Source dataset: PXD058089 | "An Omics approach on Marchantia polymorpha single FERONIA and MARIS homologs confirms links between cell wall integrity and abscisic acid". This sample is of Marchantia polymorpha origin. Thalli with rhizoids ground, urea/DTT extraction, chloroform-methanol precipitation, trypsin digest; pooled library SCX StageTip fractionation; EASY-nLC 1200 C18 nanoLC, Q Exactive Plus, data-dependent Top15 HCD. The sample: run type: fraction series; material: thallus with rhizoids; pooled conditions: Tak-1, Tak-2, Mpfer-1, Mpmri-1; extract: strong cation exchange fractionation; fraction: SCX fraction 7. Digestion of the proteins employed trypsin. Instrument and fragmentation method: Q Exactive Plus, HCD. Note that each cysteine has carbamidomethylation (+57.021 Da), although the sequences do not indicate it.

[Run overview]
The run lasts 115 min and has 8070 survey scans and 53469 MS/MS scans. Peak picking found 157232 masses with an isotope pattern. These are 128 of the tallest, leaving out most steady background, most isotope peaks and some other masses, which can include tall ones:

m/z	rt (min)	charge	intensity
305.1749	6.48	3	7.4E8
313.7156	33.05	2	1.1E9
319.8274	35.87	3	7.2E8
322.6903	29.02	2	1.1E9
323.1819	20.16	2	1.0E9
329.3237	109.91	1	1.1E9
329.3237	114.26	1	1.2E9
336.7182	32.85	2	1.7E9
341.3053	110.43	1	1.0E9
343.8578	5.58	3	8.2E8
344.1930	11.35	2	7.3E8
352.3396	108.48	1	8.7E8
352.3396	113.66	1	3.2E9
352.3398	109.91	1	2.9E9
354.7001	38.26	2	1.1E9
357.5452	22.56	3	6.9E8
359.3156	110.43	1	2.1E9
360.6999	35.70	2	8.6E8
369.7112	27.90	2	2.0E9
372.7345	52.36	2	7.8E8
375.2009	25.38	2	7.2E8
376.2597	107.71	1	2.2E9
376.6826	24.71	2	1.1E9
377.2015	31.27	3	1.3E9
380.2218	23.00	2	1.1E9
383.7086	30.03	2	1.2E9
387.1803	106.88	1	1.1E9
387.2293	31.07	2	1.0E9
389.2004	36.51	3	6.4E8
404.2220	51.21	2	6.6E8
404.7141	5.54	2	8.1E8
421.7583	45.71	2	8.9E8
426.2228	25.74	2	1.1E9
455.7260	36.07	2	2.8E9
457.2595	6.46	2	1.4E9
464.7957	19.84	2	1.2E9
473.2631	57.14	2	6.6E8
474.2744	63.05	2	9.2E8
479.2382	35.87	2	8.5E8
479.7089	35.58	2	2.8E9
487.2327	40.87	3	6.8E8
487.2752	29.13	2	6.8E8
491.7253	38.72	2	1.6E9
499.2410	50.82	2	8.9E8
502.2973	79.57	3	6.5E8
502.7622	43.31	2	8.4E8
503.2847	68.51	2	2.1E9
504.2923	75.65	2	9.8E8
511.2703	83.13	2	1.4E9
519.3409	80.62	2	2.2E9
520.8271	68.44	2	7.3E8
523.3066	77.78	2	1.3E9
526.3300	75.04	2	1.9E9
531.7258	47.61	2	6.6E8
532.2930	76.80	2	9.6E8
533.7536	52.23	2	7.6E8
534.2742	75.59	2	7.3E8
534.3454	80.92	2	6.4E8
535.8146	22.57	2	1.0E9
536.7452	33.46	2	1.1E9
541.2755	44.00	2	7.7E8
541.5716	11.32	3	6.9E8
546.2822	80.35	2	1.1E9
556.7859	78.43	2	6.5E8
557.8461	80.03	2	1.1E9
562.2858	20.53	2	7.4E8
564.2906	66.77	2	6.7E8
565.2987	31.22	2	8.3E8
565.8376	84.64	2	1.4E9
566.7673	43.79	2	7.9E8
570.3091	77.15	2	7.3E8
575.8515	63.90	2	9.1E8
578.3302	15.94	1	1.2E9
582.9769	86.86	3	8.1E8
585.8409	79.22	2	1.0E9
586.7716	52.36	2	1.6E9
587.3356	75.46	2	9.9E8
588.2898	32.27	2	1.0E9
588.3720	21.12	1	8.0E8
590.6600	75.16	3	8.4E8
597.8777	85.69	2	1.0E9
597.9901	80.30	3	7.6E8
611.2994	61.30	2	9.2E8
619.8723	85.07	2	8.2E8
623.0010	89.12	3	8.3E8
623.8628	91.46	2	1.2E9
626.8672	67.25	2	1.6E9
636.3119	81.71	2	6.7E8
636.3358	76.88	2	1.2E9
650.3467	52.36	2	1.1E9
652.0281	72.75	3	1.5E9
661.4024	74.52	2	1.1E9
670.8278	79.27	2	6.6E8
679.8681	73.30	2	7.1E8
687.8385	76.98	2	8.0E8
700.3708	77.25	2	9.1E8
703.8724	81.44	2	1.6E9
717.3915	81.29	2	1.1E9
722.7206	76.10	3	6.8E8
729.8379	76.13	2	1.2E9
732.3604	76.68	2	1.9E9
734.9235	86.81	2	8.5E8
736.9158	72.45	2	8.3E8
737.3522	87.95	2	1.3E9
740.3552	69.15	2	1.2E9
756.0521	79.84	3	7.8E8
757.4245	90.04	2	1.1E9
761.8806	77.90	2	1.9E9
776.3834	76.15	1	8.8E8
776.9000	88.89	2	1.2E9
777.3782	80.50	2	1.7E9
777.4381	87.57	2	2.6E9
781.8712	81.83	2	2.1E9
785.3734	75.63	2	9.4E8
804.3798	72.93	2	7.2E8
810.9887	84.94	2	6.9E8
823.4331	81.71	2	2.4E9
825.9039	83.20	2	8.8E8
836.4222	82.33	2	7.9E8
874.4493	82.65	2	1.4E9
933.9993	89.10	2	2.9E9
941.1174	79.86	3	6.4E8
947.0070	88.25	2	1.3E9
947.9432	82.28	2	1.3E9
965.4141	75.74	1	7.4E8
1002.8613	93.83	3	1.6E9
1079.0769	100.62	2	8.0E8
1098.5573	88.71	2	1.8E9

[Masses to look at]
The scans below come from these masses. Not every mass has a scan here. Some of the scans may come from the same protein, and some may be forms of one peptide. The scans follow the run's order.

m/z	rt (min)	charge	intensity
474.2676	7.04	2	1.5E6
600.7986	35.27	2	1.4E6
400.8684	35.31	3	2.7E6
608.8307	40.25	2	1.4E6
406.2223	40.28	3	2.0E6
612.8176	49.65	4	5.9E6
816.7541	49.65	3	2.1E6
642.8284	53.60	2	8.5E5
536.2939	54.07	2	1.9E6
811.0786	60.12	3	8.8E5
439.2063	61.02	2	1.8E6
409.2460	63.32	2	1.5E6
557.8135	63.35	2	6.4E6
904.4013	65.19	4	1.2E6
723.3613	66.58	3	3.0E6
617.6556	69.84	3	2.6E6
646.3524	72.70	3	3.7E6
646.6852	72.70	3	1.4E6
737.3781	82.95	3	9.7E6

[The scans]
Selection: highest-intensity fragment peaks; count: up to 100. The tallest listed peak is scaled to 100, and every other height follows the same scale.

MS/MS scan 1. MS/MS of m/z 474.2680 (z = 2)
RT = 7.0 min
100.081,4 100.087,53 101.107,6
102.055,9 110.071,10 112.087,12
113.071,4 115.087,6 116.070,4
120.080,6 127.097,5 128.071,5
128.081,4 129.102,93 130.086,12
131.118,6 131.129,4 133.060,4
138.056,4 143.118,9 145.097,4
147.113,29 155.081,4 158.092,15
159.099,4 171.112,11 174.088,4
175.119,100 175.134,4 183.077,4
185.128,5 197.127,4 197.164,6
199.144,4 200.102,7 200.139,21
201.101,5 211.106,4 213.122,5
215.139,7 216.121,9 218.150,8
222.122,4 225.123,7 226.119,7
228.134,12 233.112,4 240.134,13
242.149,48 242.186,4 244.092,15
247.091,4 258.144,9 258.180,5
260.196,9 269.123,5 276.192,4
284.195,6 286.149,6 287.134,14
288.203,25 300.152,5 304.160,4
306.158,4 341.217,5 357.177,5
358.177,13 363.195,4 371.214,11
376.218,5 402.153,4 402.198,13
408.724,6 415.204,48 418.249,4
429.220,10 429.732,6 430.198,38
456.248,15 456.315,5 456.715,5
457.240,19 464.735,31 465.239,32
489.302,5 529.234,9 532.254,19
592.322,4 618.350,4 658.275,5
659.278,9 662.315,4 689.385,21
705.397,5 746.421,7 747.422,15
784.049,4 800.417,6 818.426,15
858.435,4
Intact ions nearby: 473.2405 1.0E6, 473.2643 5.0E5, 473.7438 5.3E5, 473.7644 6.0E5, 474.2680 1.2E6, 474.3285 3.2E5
ID: KEAELSAAK isolated at M+1
Posterior probability: 0.90
From: GRIP domain-containing protein (Mp_1g14280, A0AAF6AQ19)
Identified fragments:
  101.11 a(1)
  102.06 immonium E
  129.10 y(1)-H2O
  130.09 y(1)-NH3
  147.11 y(1)
  200.14 y(2)-H2O
  218.15 y(2)
  240.13 b(2)-H2O
  258.14 b(2)
  376.22 y(4)
  489.30 y(5)
  618.35 y(6)
  689.39 y(7)
  800.42 b(8)
  818.43 y(8)

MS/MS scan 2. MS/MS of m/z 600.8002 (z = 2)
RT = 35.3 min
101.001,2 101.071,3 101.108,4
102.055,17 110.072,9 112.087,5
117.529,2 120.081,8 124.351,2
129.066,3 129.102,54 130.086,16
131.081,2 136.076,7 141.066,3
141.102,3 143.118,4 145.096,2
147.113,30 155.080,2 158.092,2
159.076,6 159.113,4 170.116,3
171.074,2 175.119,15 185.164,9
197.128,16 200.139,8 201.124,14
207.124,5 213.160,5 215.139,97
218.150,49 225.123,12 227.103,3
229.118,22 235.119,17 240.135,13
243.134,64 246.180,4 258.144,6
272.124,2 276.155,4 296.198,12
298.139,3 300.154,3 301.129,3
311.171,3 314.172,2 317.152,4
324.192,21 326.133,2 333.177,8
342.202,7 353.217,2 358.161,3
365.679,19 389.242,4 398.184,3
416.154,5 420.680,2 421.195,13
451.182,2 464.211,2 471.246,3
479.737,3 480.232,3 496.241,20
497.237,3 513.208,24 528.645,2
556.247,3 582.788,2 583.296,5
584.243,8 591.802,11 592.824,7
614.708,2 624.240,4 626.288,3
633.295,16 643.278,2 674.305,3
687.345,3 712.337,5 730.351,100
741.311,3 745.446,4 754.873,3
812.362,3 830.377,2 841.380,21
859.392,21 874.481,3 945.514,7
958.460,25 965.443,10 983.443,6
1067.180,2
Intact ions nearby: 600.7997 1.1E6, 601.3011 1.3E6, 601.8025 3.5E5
ID: ELVEPHYDAK
Posterior probability: 0.99
From: Uncharacterized protein (AXG93_167s1370, A0A176WQQ4)
Identified fragments:
  101.11 immonium K
  102.06 a(1)
  110.07 immonium H
  129.10 y(1)-H2O
  130.09 y(1)-NH3
  136.08 immonium Y
  147.11 y(1)
  185.16 int LV-CO
  200.14 y(2)-H2O
  201.12 y(2)-NH3
  207.12 int PH-CO
  213.16 int LV
  215.14 a(2)
  218.15 y(2)
  225.12 b(2)-H2O
  227.10 int EP
  229.12 int VE
  235.12 int PH
  243.13 b(2)
  301.13 int HY
  317.15 y(5)++
  324.19 b(3)-H2O
  333.18 y(3)
  342.20 b(3)
  365.68 y(6)++
  398.18 int PHY
  416.15 int HYD
  421.20 y(7)-H2O++
  471.25 b(4)
  479.74 y(8)++
  496.24 y(4)
  513.21 int PHYD
  584.24 int PHYDA
  633.30 y(5)
  687.35 b(6)-H2O
  712.34 y(6)-H2O
  730.35 y(6)
  841.38 y(7)-H2O
  859.39 y(7)
  958.46 y(8)
  965.44 b(8)-H2O
  983.44 b(8)

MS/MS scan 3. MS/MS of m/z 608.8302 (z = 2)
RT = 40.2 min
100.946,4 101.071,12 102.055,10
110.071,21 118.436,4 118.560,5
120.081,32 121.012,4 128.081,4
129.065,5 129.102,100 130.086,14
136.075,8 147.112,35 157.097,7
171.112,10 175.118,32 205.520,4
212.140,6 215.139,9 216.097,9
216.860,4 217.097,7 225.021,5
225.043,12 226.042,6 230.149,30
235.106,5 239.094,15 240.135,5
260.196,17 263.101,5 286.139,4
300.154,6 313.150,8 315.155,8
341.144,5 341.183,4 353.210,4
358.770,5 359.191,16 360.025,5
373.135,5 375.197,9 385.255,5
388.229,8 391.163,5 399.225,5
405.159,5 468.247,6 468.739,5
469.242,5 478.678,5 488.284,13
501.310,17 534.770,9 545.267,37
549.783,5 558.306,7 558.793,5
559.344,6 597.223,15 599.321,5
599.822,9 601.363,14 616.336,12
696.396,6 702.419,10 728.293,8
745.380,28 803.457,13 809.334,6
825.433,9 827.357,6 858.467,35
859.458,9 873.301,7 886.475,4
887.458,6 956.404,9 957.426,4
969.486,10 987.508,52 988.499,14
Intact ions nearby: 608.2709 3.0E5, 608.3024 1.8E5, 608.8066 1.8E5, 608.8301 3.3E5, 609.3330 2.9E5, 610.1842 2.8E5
ID: TKEIEDLAAAR
Posterior probability: 0.99
From: GRIP domain-containing protein (Mp_1g14280, A0AAF6AQ19)
Identified fragments:
  102.06 immonium E
  175.12 y(1)
  212.14 b(2)-H2O
  230.15 b(2)
  300.15 int DLA
  341.18 b(3)-H2O
  359.19 b(3)
  388.23 y(4)
  501.31 y(5)
  558.31 y(10)++
  599.82 precursor-H2O++
  616.34 y(6)
  745.38 y(7)
  858.47 y(8)
  969.49 y(9)-H2O
  987.51 y(9)

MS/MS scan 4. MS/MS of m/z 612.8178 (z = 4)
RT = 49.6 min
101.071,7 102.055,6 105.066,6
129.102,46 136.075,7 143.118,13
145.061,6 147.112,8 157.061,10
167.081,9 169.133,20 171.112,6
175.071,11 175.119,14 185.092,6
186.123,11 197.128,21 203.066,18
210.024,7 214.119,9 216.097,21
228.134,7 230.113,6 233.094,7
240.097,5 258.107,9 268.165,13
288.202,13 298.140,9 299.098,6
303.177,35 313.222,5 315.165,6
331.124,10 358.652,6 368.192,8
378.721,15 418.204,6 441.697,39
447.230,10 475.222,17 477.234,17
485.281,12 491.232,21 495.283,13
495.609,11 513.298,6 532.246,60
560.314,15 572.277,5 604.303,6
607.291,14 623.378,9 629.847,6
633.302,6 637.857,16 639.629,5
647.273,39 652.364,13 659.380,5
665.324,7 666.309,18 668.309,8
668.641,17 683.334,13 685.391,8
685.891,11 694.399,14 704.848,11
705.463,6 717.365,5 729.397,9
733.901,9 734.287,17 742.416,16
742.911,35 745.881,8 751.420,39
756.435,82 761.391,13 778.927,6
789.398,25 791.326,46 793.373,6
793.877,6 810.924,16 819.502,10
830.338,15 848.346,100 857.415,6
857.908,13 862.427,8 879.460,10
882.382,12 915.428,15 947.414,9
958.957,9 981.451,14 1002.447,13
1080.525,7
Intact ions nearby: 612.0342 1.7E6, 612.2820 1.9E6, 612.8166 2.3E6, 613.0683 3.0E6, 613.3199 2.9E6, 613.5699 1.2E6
ID: QEKPAEPVKPVALNVGGSDGGDGAR
Posterior probability: 0.99
From: Uncharacterized protein (AXG93_4831s1400, A0A176W8N4)
Identified fragments:
  101.07 a(1)
  102.06 immonium E
  143.12 int VA-CO
  145.06 int GS
  169.13 int PV-CO
  171.11 int VA
  175.07 int SD-CO
  175.12 y(1)
  185.09 b(3)-NH3++
  186.12 int NV-CO
  197.13 int PV
  203.07 int SD
  214.12 int NV
  228.13 int LN
  230.11 a(2)
  240.10 b(2)-H2O
  258.11 b(2)
  268.17 int PVA
  298.14 int PAE
  303.18 y(3)
  358.65 y(8)-H2O++
  368.19 b(3)-H2O
  418.20 y(4)
  475.22 y(5)
  532.25 y(6)
  637.86 b(12)++
  647.27 y(7)
  665.32 b(6)-H2O
  666.31 b(6)-NH3
  683.33 b(6)
  685.39 b(13)-H2O++
  685.89 b(13)-NH3++
  694.40 b(13)++
  742.42 b(14)-H2O++
  742.91 b(14)-NH3++
  751.42 b(14)++
  791.33 y(9)
  830.34 y(10)-H2O
  848.35 y(10)
  862.43 b(8)-NH3
  879.46 b(8)
  947.41 y(11)

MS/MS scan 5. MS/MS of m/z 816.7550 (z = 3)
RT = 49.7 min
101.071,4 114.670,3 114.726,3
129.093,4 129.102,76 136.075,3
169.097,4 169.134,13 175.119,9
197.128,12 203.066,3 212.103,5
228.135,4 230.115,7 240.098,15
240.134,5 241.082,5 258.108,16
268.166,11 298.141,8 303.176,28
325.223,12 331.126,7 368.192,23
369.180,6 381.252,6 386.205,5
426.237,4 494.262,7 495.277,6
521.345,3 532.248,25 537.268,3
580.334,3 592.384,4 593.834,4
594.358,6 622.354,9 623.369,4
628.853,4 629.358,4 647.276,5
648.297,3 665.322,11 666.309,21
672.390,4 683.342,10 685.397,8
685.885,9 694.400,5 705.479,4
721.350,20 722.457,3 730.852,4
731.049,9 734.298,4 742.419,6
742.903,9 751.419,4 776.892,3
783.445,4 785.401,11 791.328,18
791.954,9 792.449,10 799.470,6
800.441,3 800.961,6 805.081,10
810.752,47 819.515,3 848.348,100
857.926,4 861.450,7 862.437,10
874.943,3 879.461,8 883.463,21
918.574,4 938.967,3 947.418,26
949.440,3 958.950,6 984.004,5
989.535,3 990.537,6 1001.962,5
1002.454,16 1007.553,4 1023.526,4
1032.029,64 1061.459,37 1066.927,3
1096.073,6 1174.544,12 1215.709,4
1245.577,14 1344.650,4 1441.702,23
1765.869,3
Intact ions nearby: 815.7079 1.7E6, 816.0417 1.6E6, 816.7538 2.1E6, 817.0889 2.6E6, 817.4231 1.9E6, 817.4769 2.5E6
Same neutral mass as scan 4, at another charge and at about the same time. The peaks in common include scan 4's b(14)++, y(1), y(3), y(6), y(7), y(9), y(10) and y(11).
ID: QEKPAEPVKPVALNVGGSDGGDGAR
Posterior probability: 0.99
From: Uncharacterized protein (AXG93_4831s1400, A0A176W8N4)
Identified fragments:
  101.07 a(1)
  169.10 int PA
  169.13 int PV-CO
  175.12 y(1)
  197.13 int PV
  203.07 int SD
  228.14 int LN
  230.12 a(2)
  240.10 b(2)-H2O
  241.08 b(2)-NH3
  258.11 b(2)
  268.17 int PVA
  298.14 int PAE
  303.18 y(3)
  325.22 int PVK
  368.19 b(3)-H2O
  369.18 b(3)-NH3
  381.25 int PVAL
  386.21 b(3)
  426.24 int EKPA
  494.26 int PAEPV
  495.28 b(9)-H2O++
  521.35 int PVKPV
  532.25 y(6)
  537.27 b(5)-NH3
  592.38 int PVKPVA
  594.36 int PVALNV
  622.35 int PAEPVK
  628.85 b(12)-H2O++
  629.36 b(12)-H2O++ isotope
  647.28 y(7)
  665.32 b(6)-H2O
  666.31 b(6)-NH3
  683.34 b(6)
  685.40 b(13)-H2O++
  685.89 b(13)-NH3++
  694.40 b(13)++
  721.35 y(16)++
  731.05 y(23)+++
  734.30 y(8)
  742.42 b(14)-H2O++
  742.90 b(14)-NH3++
  751.42 b(14)++
  776.89 y(17)-NH3++
  785.40 y(17)++
  791.33 y(9)
  791.95 b(15)-H2O++
  792.45 b(15)-NH3++
  800.96 b(15)++
  810.75 precursor-H2O+++
  848.35 y(10)
  861.45 b(8)-H2O
  862.44 b(8)-NH3
  874.94 y(19)-NH3++
  879.46 b(8)
  883.46 y(19)++
  947.42 y(11)
  989.54 b(9)-H2O
  1007.55 b(9)
  1023.53 y(22)-NH3++
  1032.03 y(22)++
  1061.46 y(12)
  1096.07 y(23)++
  1174.54 y(13)
  1245.58 y(14)
  1344.65 y(15)
  1441.70 y(16)

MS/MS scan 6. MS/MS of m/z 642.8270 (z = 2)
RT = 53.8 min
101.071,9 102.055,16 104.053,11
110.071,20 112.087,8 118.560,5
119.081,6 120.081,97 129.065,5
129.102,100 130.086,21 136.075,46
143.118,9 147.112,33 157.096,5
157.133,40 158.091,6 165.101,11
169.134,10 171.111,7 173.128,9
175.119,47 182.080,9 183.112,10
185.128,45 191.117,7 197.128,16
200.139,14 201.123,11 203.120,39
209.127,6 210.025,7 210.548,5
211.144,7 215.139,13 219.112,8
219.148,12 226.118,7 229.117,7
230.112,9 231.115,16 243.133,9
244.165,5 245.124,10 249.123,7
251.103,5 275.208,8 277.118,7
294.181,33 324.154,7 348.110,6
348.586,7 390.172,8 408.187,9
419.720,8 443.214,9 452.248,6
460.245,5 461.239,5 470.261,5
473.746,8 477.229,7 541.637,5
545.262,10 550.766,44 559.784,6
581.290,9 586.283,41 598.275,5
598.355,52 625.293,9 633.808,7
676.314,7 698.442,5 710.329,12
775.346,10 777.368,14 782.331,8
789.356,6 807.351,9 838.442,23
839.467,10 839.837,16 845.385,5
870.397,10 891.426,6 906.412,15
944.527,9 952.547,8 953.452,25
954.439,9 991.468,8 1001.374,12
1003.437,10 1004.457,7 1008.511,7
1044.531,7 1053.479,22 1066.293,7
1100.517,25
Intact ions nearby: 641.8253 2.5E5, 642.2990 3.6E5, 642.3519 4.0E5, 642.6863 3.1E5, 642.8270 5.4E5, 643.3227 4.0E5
ID: LAFDKETGEFK
Posterior probability: 0.99
From: Uncharacterized protein (AXG93_4831s1400, A0A176W8N4)
Identified fragments:
  102.06 immonium E
  120.08 immonium F
  129.10 y(1)-H2O
  130.09 y(1)-NH3
  147.11 y(1)
  157.13 a(2)
  185.13 b(2)
  294.18 y(2)
  419.72 y(7)++
  477.23 y(8)++
  550.77 y(9)++
  581.29 y(5)
  586.28 y(10)++
  710.33 y(6)
  953.45 y(8)
  991.47 b(9)
  1100.52 y(9)

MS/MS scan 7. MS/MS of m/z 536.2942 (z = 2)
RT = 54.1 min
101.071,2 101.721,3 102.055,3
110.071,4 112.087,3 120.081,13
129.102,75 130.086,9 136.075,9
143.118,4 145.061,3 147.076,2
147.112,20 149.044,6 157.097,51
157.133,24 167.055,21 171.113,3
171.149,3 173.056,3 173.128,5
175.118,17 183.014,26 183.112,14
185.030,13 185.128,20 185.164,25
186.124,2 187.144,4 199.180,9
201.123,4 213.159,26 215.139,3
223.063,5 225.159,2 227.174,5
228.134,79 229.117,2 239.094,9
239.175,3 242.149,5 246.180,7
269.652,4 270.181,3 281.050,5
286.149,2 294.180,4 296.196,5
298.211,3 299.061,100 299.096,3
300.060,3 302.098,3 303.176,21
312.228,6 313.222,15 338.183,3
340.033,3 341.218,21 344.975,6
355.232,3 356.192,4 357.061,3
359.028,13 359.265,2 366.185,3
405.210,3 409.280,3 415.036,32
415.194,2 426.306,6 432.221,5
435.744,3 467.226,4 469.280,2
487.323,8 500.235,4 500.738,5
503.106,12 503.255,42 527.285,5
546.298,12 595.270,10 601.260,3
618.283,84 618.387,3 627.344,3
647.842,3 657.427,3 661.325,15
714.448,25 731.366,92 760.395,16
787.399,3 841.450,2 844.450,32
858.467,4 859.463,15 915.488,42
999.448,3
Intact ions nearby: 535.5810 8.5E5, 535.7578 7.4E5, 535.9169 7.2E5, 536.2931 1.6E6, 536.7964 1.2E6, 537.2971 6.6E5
ID: GVALLDAEQR
Posterior probability: 0.99
From: GRIP domain-containing protein (Mp_1g14280, A0AAF6AQ19)
Identified fragments:
  101.07 immonium Q
  102.06 immonium E
  112.09 immonium R-NH3
  129.10 a(2)
  143.12 int VA-CO
  157.10 b(2)
  157.13 int AL-CO
  171.11 int VA
  175.12 y(1)
  185.13 int AL
  199.18 int LL-CO
  201.12 int LD-CO
  227.17 int LL
  228.13 b(3)
  229.12 int LD
  286.15 y(2)-NH3
  298.21 int ALL
  303.18 y(2)
  313.22 a(4)
  341.22 b(4)
  366.19 y(6)++
  415.19 y(3)-NH3
  432.22 y(3)
  503.26 y(4)
  527.29 precursor-H2O++
  601.26 y(5)-NH3
  618.28 y(5)
  731.37 y(6)
  844.45 y(7)
  915.49 y(8)

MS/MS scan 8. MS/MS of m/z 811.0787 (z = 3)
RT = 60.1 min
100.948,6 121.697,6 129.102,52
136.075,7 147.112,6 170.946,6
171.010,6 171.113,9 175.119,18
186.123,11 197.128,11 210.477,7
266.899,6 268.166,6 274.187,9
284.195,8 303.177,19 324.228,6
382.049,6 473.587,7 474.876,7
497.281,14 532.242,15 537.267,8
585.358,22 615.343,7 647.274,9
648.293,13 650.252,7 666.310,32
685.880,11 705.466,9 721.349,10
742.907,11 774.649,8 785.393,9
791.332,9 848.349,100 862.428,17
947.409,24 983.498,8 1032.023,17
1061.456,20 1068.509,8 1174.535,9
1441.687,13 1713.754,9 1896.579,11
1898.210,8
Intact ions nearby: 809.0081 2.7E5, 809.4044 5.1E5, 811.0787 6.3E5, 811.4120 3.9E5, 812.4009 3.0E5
Compared with scan 4, this peptide measures about 17.03 Da lighter. Shared peaks include that scan's y(1), y(3), y(6), y(7), y(9), y(10) and y(11). Shifted by that mass, divided by the ion's charge: that scan's b(6) to 666.31, b(8) to 862.43, b(13)++ to 685.88, b(14)++ to 742.91.
ID: (-17.03)-QEKPAEPVKPVALNVGGSDGGDGAR
Posterior probability: 0.99
From: Uncharacterized protein (AXG93_4831s1400, A0A176W8N4)
Identified fragments:
  171.11 int VA
  175.12 y(1)
  197.13 int PV
  268.17 int PVA
  284.20 int VAL
  303.18 y(3)
  532.24 y(6)
  537.27 b(5)
  647.27 y(7)
  648.29 b(6)-H2O
  666.31 b(6)
  685.88 b(13)++
  721.35 y(16)++
  742.91 b(14)++
  785.39 y(17)++
  791.33 y(9)
  848.35 y(10)
  862.43 b(8)
  947.41 y(11)
  983.50 y(21)++
  1032.02 y(22)++
  1061.46 y(12)
  1174.54 y(13)
  1441.69 y(16)

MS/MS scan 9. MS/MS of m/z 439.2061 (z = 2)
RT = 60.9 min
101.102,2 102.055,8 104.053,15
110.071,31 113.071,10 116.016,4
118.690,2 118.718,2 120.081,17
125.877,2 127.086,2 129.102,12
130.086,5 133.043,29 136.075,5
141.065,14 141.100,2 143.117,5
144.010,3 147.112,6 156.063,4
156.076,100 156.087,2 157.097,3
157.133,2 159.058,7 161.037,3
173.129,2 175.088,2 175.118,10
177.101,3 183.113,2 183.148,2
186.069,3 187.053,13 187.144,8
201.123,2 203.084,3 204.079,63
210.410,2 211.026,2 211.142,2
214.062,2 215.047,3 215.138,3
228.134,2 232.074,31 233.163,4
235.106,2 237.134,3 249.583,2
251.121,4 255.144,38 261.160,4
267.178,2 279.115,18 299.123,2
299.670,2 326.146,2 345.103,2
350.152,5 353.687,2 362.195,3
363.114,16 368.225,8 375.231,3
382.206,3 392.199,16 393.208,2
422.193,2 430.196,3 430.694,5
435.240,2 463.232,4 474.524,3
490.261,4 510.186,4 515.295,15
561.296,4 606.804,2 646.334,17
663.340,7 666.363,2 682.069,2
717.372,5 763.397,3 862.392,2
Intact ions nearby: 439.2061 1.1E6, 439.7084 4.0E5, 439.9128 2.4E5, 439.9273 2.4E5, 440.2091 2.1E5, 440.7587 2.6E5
ID: unassigned

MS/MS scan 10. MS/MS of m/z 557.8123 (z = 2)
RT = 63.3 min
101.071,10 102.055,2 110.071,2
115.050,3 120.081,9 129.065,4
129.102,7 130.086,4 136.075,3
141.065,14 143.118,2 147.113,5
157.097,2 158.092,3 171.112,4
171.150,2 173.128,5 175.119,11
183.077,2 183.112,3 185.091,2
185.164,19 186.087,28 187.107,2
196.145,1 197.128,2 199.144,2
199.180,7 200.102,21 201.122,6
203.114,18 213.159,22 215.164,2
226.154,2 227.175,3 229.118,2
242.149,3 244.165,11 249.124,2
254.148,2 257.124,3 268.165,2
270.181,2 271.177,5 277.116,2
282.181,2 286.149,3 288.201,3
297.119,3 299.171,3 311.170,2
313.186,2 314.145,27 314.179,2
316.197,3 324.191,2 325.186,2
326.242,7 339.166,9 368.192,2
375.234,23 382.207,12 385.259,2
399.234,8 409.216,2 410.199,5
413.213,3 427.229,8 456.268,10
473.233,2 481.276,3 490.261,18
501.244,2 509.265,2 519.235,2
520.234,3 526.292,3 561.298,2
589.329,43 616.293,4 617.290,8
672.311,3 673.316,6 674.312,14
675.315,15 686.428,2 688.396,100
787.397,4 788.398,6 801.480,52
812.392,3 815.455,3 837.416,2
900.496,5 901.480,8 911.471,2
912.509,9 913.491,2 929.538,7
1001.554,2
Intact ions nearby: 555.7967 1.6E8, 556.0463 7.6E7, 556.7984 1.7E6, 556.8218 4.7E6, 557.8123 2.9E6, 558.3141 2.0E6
ID: GGAQIVVDSLR
Posterior probability: 0.99
From: GRIP domain-containing protein (Mp_1g14280, A0AAF6AQ19)
Identified fragments:
  101.07 immonium Q
  115.05 b(2)
  129.07 int GA
  158.09 a(3)
  171.15 int VV-CO
  173.13 int SL-CO
  175.12 y(1)
  183.11 int SL-H2O
  185.16 int IV-CO
  186.09 b(3)
  199.14 int VV
  200.10 int AQ
  201.12 int SL
  213.16 int IV
  242.15 int QI
  257.12 int GAQ
  271.18 y(2)-NH3
  286.15 a(4)
  288.20 y(2)
  297.12 b(4)-NH3
  313.19 int AQI
  314.15 b(4)
  375.23 y(3)
  399.23 a(5)
  409.22 b(5)-H2O
  410.20 b(5)-NH3
  427.23 b(5)
  456.27 y(8)-H2O++
  473.23 y(4)-NH3
  490.26 y(4)
  509.27 b(6)-NH3
  526.29 b(6)
  589.33 y(5)
  688.40 y(6)
  801.48 y(7)
  912.51 y(8)-NH3
  929.54 y(8)

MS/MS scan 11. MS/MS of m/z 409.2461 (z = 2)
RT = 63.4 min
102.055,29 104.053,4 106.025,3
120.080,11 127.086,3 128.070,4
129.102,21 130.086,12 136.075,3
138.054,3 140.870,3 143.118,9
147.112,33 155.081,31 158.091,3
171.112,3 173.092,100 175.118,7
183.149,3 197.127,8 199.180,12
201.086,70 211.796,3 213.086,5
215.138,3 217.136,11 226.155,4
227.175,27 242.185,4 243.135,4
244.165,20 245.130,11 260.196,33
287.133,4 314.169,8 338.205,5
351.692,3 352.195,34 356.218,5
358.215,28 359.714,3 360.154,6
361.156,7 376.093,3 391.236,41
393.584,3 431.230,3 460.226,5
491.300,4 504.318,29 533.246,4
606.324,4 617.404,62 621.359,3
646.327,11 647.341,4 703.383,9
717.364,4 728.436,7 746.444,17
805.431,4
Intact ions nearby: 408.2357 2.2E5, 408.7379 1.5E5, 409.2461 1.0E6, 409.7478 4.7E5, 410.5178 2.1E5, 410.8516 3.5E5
ID: AELIMLK
Posterior probability: 0.98
From: Protein CHUP1, chloroplastic (AXG93_1593s1130, A0A176WMQ7)
Identified fragments:
  102.06 immonium E
  104.05 immonium M
  129.10 y(1)-H2O
  130.09 y(1)-NH3
  147.11 y(1)
  173.09 a(2)
  199.18 int LI-CO
  201.09 b(2)
  215.14 int EL-CO
  217.14 int IM-CO
  227.18 int LI
  242.19 y(2)-H2O
  243.14 int EL
  245.13 int IM
  260.20 y(2)
  314.17 b(3)
  338.21 int ELI-H2O
  356.22 int ELI
  358.22 int LIM
  391.24 y(3)
  504.32 y(4)
  617.40 y(5)
  728.44 y(6)-H2O
  746.44 y(6)

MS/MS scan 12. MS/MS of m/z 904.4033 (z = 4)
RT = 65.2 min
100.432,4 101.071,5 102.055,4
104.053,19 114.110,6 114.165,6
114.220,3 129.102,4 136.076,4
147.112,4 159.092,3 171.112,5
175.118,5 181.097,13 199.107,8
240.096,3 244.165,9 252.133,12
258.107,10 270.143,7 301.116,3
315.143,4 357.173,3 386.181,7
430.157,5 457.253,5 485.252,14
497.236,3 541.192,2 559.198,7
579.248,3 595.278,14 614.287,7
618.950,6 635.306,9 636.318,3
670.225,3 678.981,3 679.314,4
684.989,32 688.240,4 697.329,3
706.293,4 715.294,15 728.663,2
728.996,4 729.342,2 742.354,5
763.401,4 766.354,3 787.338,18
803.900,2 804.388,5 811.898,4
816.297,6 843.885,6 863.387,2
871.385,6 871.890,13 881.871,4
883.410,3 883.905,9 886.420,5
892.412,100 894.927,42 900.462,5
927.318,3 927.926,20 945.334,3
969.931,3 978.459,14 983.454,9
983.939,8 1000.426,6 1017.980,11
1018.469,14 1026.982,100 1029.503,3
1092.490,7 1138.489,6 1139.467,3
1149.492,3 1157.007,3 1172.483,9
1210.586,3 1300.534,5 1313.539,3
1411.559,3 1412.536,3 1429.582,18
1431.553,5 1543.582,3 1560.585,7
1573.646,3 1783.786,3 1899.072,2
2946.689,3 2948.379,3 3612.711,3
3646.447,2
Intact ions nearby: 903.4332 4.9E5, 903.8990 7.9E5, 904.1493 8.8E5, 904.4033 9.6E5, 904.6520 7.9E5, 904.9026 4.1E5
ID: WGAAVEQEEGDQEMPTAPIGNDEEEHKSQTSGR isolated at M+2
Posterior probability: 0.99
From: Uncharacterized protein (AXG93_4831s1400, A0A176W8N4)
Identified fragments:
  101.07 immonium Q
  102.06 immonium E
  104.05 immonium M
  159.09 immonium W
  171.11 int AV
  175.12 y(1)
  181.10 int PT-H2O
  199.11 int PT
  240.10 int EQ-H2O
  252.13 int PTA-H2O
  258.11 int EQ
  270.14 int PTA
  315.14 b(3)
  357.17 int VEQ
  386.18 b(4)
  430.16 int EGDQ
  457.25 a(5)
  485.25 b(5)
  497.24 int PIGND
  595.28 y(16)+++
  614.29 b(6)
  618.95 y(17)+++
  635.31 y(6)
  684.99 y(19)+++
  728.66 y(20)+++
  729.00 y(20)+++ isotope
  742.35 b(7)
  763.40 y(7)
  787.34 y(14)++
  843.89 y(15)++
  871.39 b(8)
  883.41 y(16)-H2O++
  883.91 y(16)-NH3++
  892.41 y(16)++
  900.46 y(8)
  927.93 y(17)++
  969.93 y(18)-NH3++
  978.46 y(18)++
  1000.43 b(9)
  1017.98 y(19)-H2O++
  1018.47 y(19)-NH3++
  1026.98 y(19)++
  1029.50 y(9)
  1092.49 y(20)++
  1157.01 y(21)++
  1172.48 b(11)
  1300.53 b(12)
  1411.56 b(13)-H2O
  1412.54 b(13)-NH3
  1429.58 b(13)
  1543.58 b(14)-NH3
  1573.65 y(14)
  1783.79 y(16)

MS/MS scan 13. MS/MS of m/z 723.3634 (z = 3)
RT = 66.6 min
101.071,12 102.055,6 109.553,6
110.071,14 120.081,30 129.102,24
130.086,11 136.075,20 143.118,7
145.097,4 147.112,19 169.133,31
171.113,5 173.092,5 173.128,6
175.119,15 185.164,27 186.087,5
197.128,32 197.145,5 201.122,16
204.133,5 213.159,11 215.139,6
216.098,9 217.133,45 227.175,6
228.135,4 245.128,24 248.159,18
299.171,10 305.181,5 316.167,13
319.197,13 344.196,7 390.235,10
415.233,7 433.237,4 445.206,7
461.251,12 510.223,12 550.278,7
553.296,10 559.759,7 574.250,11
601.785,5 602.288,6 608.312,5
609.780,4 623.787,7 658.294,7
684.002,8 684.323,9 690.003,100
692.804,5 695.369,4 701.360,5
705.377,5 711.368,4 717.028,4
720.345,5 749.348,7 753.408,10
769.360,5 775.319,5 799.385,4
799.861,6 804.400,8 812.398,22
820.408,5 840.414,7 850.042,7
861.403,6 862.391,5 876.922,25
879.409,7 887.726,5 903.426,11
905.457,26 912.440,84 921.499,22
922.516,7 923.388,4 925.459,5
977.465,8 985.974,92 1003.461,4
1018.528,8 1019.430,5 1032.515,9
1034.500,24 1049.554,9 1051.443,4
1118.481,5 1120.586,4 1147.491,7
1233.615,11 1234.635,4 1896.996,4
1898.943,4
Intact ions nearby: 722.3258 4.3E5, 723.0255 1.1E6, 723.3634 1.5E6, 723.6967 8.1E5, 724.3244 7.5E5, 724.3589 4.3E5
ID: VPFAESDRTDQPASLYAATK isolated at M+1
Posterior probability: 0.99
From: UDP-glucuronate 4-epimerase (AXG93_2964s1240, A0A176VJW3)
Identified fragments:
  101.07 immonium Q
  102.06 immonium E
  120.08 immonium F
  129.10 y(1)-H2O
  130.09 y(1)-NH3
  136.08 immonium Y
  145.10 int AT-CO
  147.11 y(1)
  169.13 a(2)
  173.09 int AT
  173.13 int SL-CO
  197.13 b(2)
  201.12 int SL
  217.13 int PF-CO
  245.13 int PF
  248.16 y(2)
  316.17 int PFA
  319.20 y(3)
  344.20 b(3)
  390.24 y(4)
  415.23 b(4)
  445.21 int PFAE
  461.25 y(9)++
  553.30 y(5)
  559.76 b(10)++
  623.79 b(11)++
  690.00 y(19)+++
  711.37 y(13)++
  717.03 precursor-H2O+++
  753.41 y(7)
  812.40 y(15)++
  876.92 y(16)++
  903.43 y(17)-H2O++
  912.44 y(17)++
  921.50 y(9)
  977.47 y(18)-NH3++
  985.97 y(18)++
  1034.50 y(19)++
  1049.55 y(10)

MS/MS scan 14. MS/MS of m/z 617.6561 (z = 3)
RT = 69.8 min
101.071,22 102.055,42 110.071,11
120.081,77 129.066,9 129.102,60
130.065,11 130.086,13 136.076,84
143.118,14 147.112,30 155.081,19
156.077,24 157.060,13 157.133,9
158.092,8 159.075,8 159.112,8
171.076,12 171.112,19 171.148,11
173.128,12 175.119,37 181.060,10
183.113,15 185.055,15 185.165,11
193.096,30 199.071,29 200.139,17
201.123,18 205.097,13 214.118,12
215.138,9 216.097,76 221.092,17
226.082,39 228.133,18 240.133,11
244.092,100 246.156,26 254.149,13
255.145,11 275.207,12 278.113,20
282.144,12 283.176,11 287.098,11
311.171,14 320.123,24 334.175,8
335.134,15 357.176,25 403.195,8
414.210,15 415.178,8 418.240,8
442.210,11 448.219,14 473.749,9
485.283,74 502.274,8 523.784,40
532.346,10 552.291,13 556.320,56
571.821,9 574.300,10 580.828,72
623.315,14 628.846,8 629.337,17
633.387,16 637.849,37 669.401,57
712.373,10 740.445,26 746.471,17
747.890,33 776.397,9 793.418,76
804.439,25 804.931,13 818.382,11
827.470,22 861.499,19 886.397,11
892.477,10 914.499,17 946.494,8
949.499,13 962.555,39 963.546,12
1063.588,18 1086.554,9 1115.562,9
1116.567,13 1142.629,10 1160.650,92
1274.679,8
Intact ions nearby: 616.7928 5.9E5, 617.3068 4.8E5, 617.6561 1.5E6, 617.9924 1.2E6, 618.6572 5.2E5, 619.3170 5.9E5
ID: NELGYNPTTDLTSGLKK
Posterior probability: 0.99
From: UDP-glucuronate 4-epimerase (AXG93_2964s1240, A0A176VJW3)
Identified fragments:
  102.06 immonium E
  129.10 y(1)-H2O
  130.09 y(1)-NH3
  136.08 immonium Y
  147.11 y(1)
  216.10 a(2)
  226.08 b(2)-H2O
  244.09 b(2)
  275.21 y(2)
  334.18 int LGY
  335.13 int GYN
  357.18 b(3)
  415.18 int PTTD
  448.22 int LGYN
  523.78 y(10)-NH3++
  532.35 y(5)
  571.82 y(11)-H2O++
  580.83 y(11)++
  628.85 y(12)-H2O++
  629.34 y(12)-NH3++
  633.39 y(6)
  637.85 y(12)++
  746.47 y(7)
  747.89 y(14)++
  804.44 y(15)++
  861.50 y(8)
  962.56 y(9)
  1063.59 y(10)
  1142.63 y(11)-H2O
  1160.65 y(11)
  1274.68 y(12)

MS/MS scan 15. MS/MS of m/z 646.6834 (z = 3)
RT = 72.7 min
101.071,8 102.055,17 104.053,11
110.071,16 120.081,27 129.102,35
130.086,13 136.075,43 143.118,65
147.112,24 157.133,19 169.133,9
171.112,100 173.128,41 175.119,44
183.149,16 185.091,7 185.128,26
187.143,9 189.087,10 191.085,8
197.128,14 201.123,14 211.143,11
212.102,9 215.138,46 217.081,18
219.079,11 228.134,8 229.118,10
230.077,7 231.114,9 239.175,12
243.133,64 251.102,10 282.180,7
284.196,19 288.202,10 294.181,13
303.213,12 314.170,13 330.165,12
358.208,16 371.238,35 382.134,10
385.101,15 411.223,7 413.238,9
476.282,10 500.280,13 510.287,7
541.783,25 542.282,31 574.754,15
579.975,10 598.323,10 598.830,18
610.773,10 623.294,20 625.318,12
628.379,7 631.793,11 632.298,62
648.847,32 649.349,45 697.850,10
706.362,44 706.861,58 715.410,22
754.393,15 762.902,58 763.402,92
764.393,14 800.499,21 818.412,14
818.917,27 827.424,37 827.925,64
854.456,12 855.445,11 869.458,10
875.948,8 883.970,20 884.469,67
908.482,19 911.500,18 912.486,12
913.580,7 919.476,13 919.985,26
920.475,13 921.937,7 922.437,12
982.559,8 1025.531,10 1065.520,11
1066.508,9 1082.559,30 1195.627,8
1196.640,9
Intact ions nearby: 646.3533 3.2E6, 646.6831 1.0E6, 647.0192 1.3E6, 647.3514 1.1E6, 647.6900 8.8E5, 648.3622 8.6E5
ID: VALELDTLGNGPEKEPVR isolated at M+1
Posterior probability: 0.99
From: Protein CHUP1, chloroplastic (AXG93_1593s1130, A0A176WMQ7)
Identified fragments:
  102.06 immonium E
  143.12 a(2)
  171.11 b(2)
  175.12 y(1)
  284.20 b(3)
  314.17 int ALE
  330.17 int LDT
  371.24 y(3)
  413.24 b(4)
  500.28 y(4)
  541.78 y(10)++
  542.28 y(10)++ isotope
  598.32 y(11)++
  598.83 y(11)++ isotope
  628.38 y(5)
  648.85 y(12)++
  649.35 y(12)++ isotope
  697.85 y(13)-NH3++
  706.36 y(13)++
  706.86 y(13)++ isotope
  754.39 y(14)-NH3++
  762.90 y(14)++
  763.40 y(14)++ isotope
  818.41 y(15)-H2O++
  818.92 y(15)-NH3++
  827.42 y(15)++
  827.93 y(15)++ isotope
  883.97 y(16)++
  884.47 y(16)++ isotope
  911.50 y(8)
  919.48 y(17)++
  919.99 y(17)++ isotope
  1025.53 y(9)
  1065.52 y(10)-NH3
  1082.56 y(10)
  1195.63 y(11)
  1196.64 y(11) isotope

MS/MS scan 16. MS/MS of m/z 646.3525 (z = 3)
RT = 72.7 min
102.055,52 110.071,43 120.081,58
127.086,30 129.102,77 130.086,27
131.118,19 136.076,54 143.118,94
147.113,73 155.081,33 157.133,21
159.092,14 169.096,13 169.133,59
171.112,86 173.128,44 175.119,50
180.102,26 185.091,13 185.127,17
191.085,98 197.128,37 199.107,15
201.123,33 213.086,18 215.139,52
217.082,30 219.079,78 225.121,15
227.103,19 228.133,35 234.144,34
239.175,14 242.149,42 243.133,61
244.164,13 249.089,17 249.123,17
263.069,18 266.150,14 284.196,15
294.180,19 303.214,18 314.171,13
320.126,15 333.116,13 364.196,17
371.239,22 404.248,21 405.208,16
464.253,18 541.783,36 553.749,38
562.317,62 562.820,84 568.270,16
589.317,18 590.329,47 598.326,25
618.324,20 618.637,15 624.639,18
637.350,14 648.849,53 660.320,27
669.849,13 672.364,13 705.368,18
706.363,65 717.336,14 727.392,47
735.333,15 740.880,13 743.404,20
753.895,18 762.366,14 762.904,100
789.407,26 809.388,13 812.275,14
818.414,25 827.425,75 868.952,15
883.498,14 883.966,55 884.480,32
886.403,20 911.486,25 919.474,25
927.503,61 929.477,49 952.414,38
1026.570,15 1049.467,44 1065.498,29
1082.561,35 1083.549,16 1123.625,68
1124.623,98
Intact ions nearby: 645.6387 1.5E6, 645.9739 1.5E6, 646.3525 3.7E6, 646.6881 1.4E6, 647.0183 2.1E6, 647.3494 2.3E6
ID: VALELDTLGNGPEKEPVR
Posterior probability: 0.99
From: Protein CHUP1, chloroplastic (AXG93_1593s1130, A0A176WMQ7)
Identified fragments:
  102.06 immonium E
  143.12 a(2)
  171.11 b(2)
  175.12 y(1)
  284.20 b(3)
  314.17 int ALE
  371.24 y(3)
  541.78 y(10)++
  589.32 y(11)-H2O++
  598.33 y(11)++
  648.85 y(12)++
  706.36 y(13)++
  753.90 y(14)-H2O++
  762.90 y(14)++
  818.41 y(15)-H2O++
  827.43 y(15)++
  883.97 y(16)++
  911.49 y(8)
  1082.56 y(10)

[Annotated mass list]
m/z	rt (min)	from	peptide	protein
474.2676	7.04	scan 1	KEAELSAAK isolated at M+1	GRIP domain-containing protein (A0AAF6AQ19)
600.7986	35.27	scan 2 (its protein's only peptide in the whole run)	ELVEPHYDAK	Uncharacterized protein (A0A176WQQ4) (rests on one peptide)
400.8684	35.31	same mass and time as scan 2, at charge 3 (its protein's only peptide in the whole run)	ELVEPHYDAK	Uncharacterized protein (A0A176WQQ4) (rests on one peptide)
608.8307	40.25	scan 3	TKEIEDLAAAR	GRIP domain-containing protein (A0AAF6AQ19)
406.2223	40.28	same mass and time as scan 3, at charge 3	TKEIEDLAAAR	GRIP domain-containing protein (A0AAF6AQ19)
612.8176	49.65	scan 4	QEKPAEPVKPVALNVGGSDGGDGAR	Uncharacterized protein (A0A176W8N4)
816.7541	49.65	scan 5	QEKPAEPVKPVALNVGGSDGGDGAR	Uncharacterized protein (A0A176W8N4)
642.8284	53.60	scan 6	LAFDKETGEFK	Uncharacterized protein (A0A176W8N4)
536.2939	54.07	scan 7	GVALLDAEQR	GRIP domain-containing protein (A0AAF6AQ19)
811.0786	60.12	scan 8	(-17.03)-QEKPAEPVKPVALNVGGSDGGDGAR	Uncharacterized protein (A0A176W8N4)
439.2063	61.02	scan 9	unknown	-
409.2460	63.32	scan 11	AELIMLK	Protein CHUP1, chloroplastic (A0A176WMQ7)
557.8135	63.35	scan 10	GGAQIVVDSLR	GRIP domain-containing protein (A0AAF6AQ19)
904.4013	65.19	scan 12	WGAAVEQEEGDQEMPTAPIGNDEEEHKSQTSGR isolated at M+2	Uncharacterized protein (A0A176W8N4)
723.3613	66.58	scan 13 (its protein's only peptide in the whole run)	VPFAESDRTDQPASLYAATK isolated at M+1	UDP-glucuronate 4-epimerase (A0A176VJW3) (rests on one peptide)
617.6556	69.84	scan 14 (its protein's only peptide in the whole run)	NELGYNPTTDLTSGLKK	UDP-glucuronate 4-epimerase (A0A176VJW3) (rests on one peptide)
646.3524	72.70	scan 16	VALELDTLGNGPEKEPVR	Protein CHUP1, chloroplastic (A0A176WMQ7)
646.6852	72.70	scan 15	VALELDTLGNGPEKEPVR isolated at M+1	Protein CHUP1, chloroplastic (A0A176WMQ7)
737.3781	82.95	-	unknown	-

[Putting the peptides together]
- Scans 1, 3, 7 and 10: 4 peptides of GRIP domain-containing protein (Mp_1g14280, A0AAF6AQ19). These scans cover residues 124-134, 293-303, 818-826 and 874-883 of its 1161 residues.
- Scans 4, 5, 6, 8 and 12: 3 peptides of Uncharacterized protein (AXG93_4831s1400, A0A176W8N4). These scans cover residues 52-76, 198-230 and 374-384 of its 477 residues.
- Scans 11, 15 and 16: 2 peptides of Protein CHUP1, chloroplastic (AXG93_1593s1130, A0A176WMQ7). These scans cover residues 314-320 and 990-1007 of its 1056 residues.
- Scans 13 and 14: 2 peptides of UDP-glucuronate 4-epimerase (AXG93_2964s1240, A0A176VJW3). These scans cover residues 262-281 and 432-448 of its 518 residues.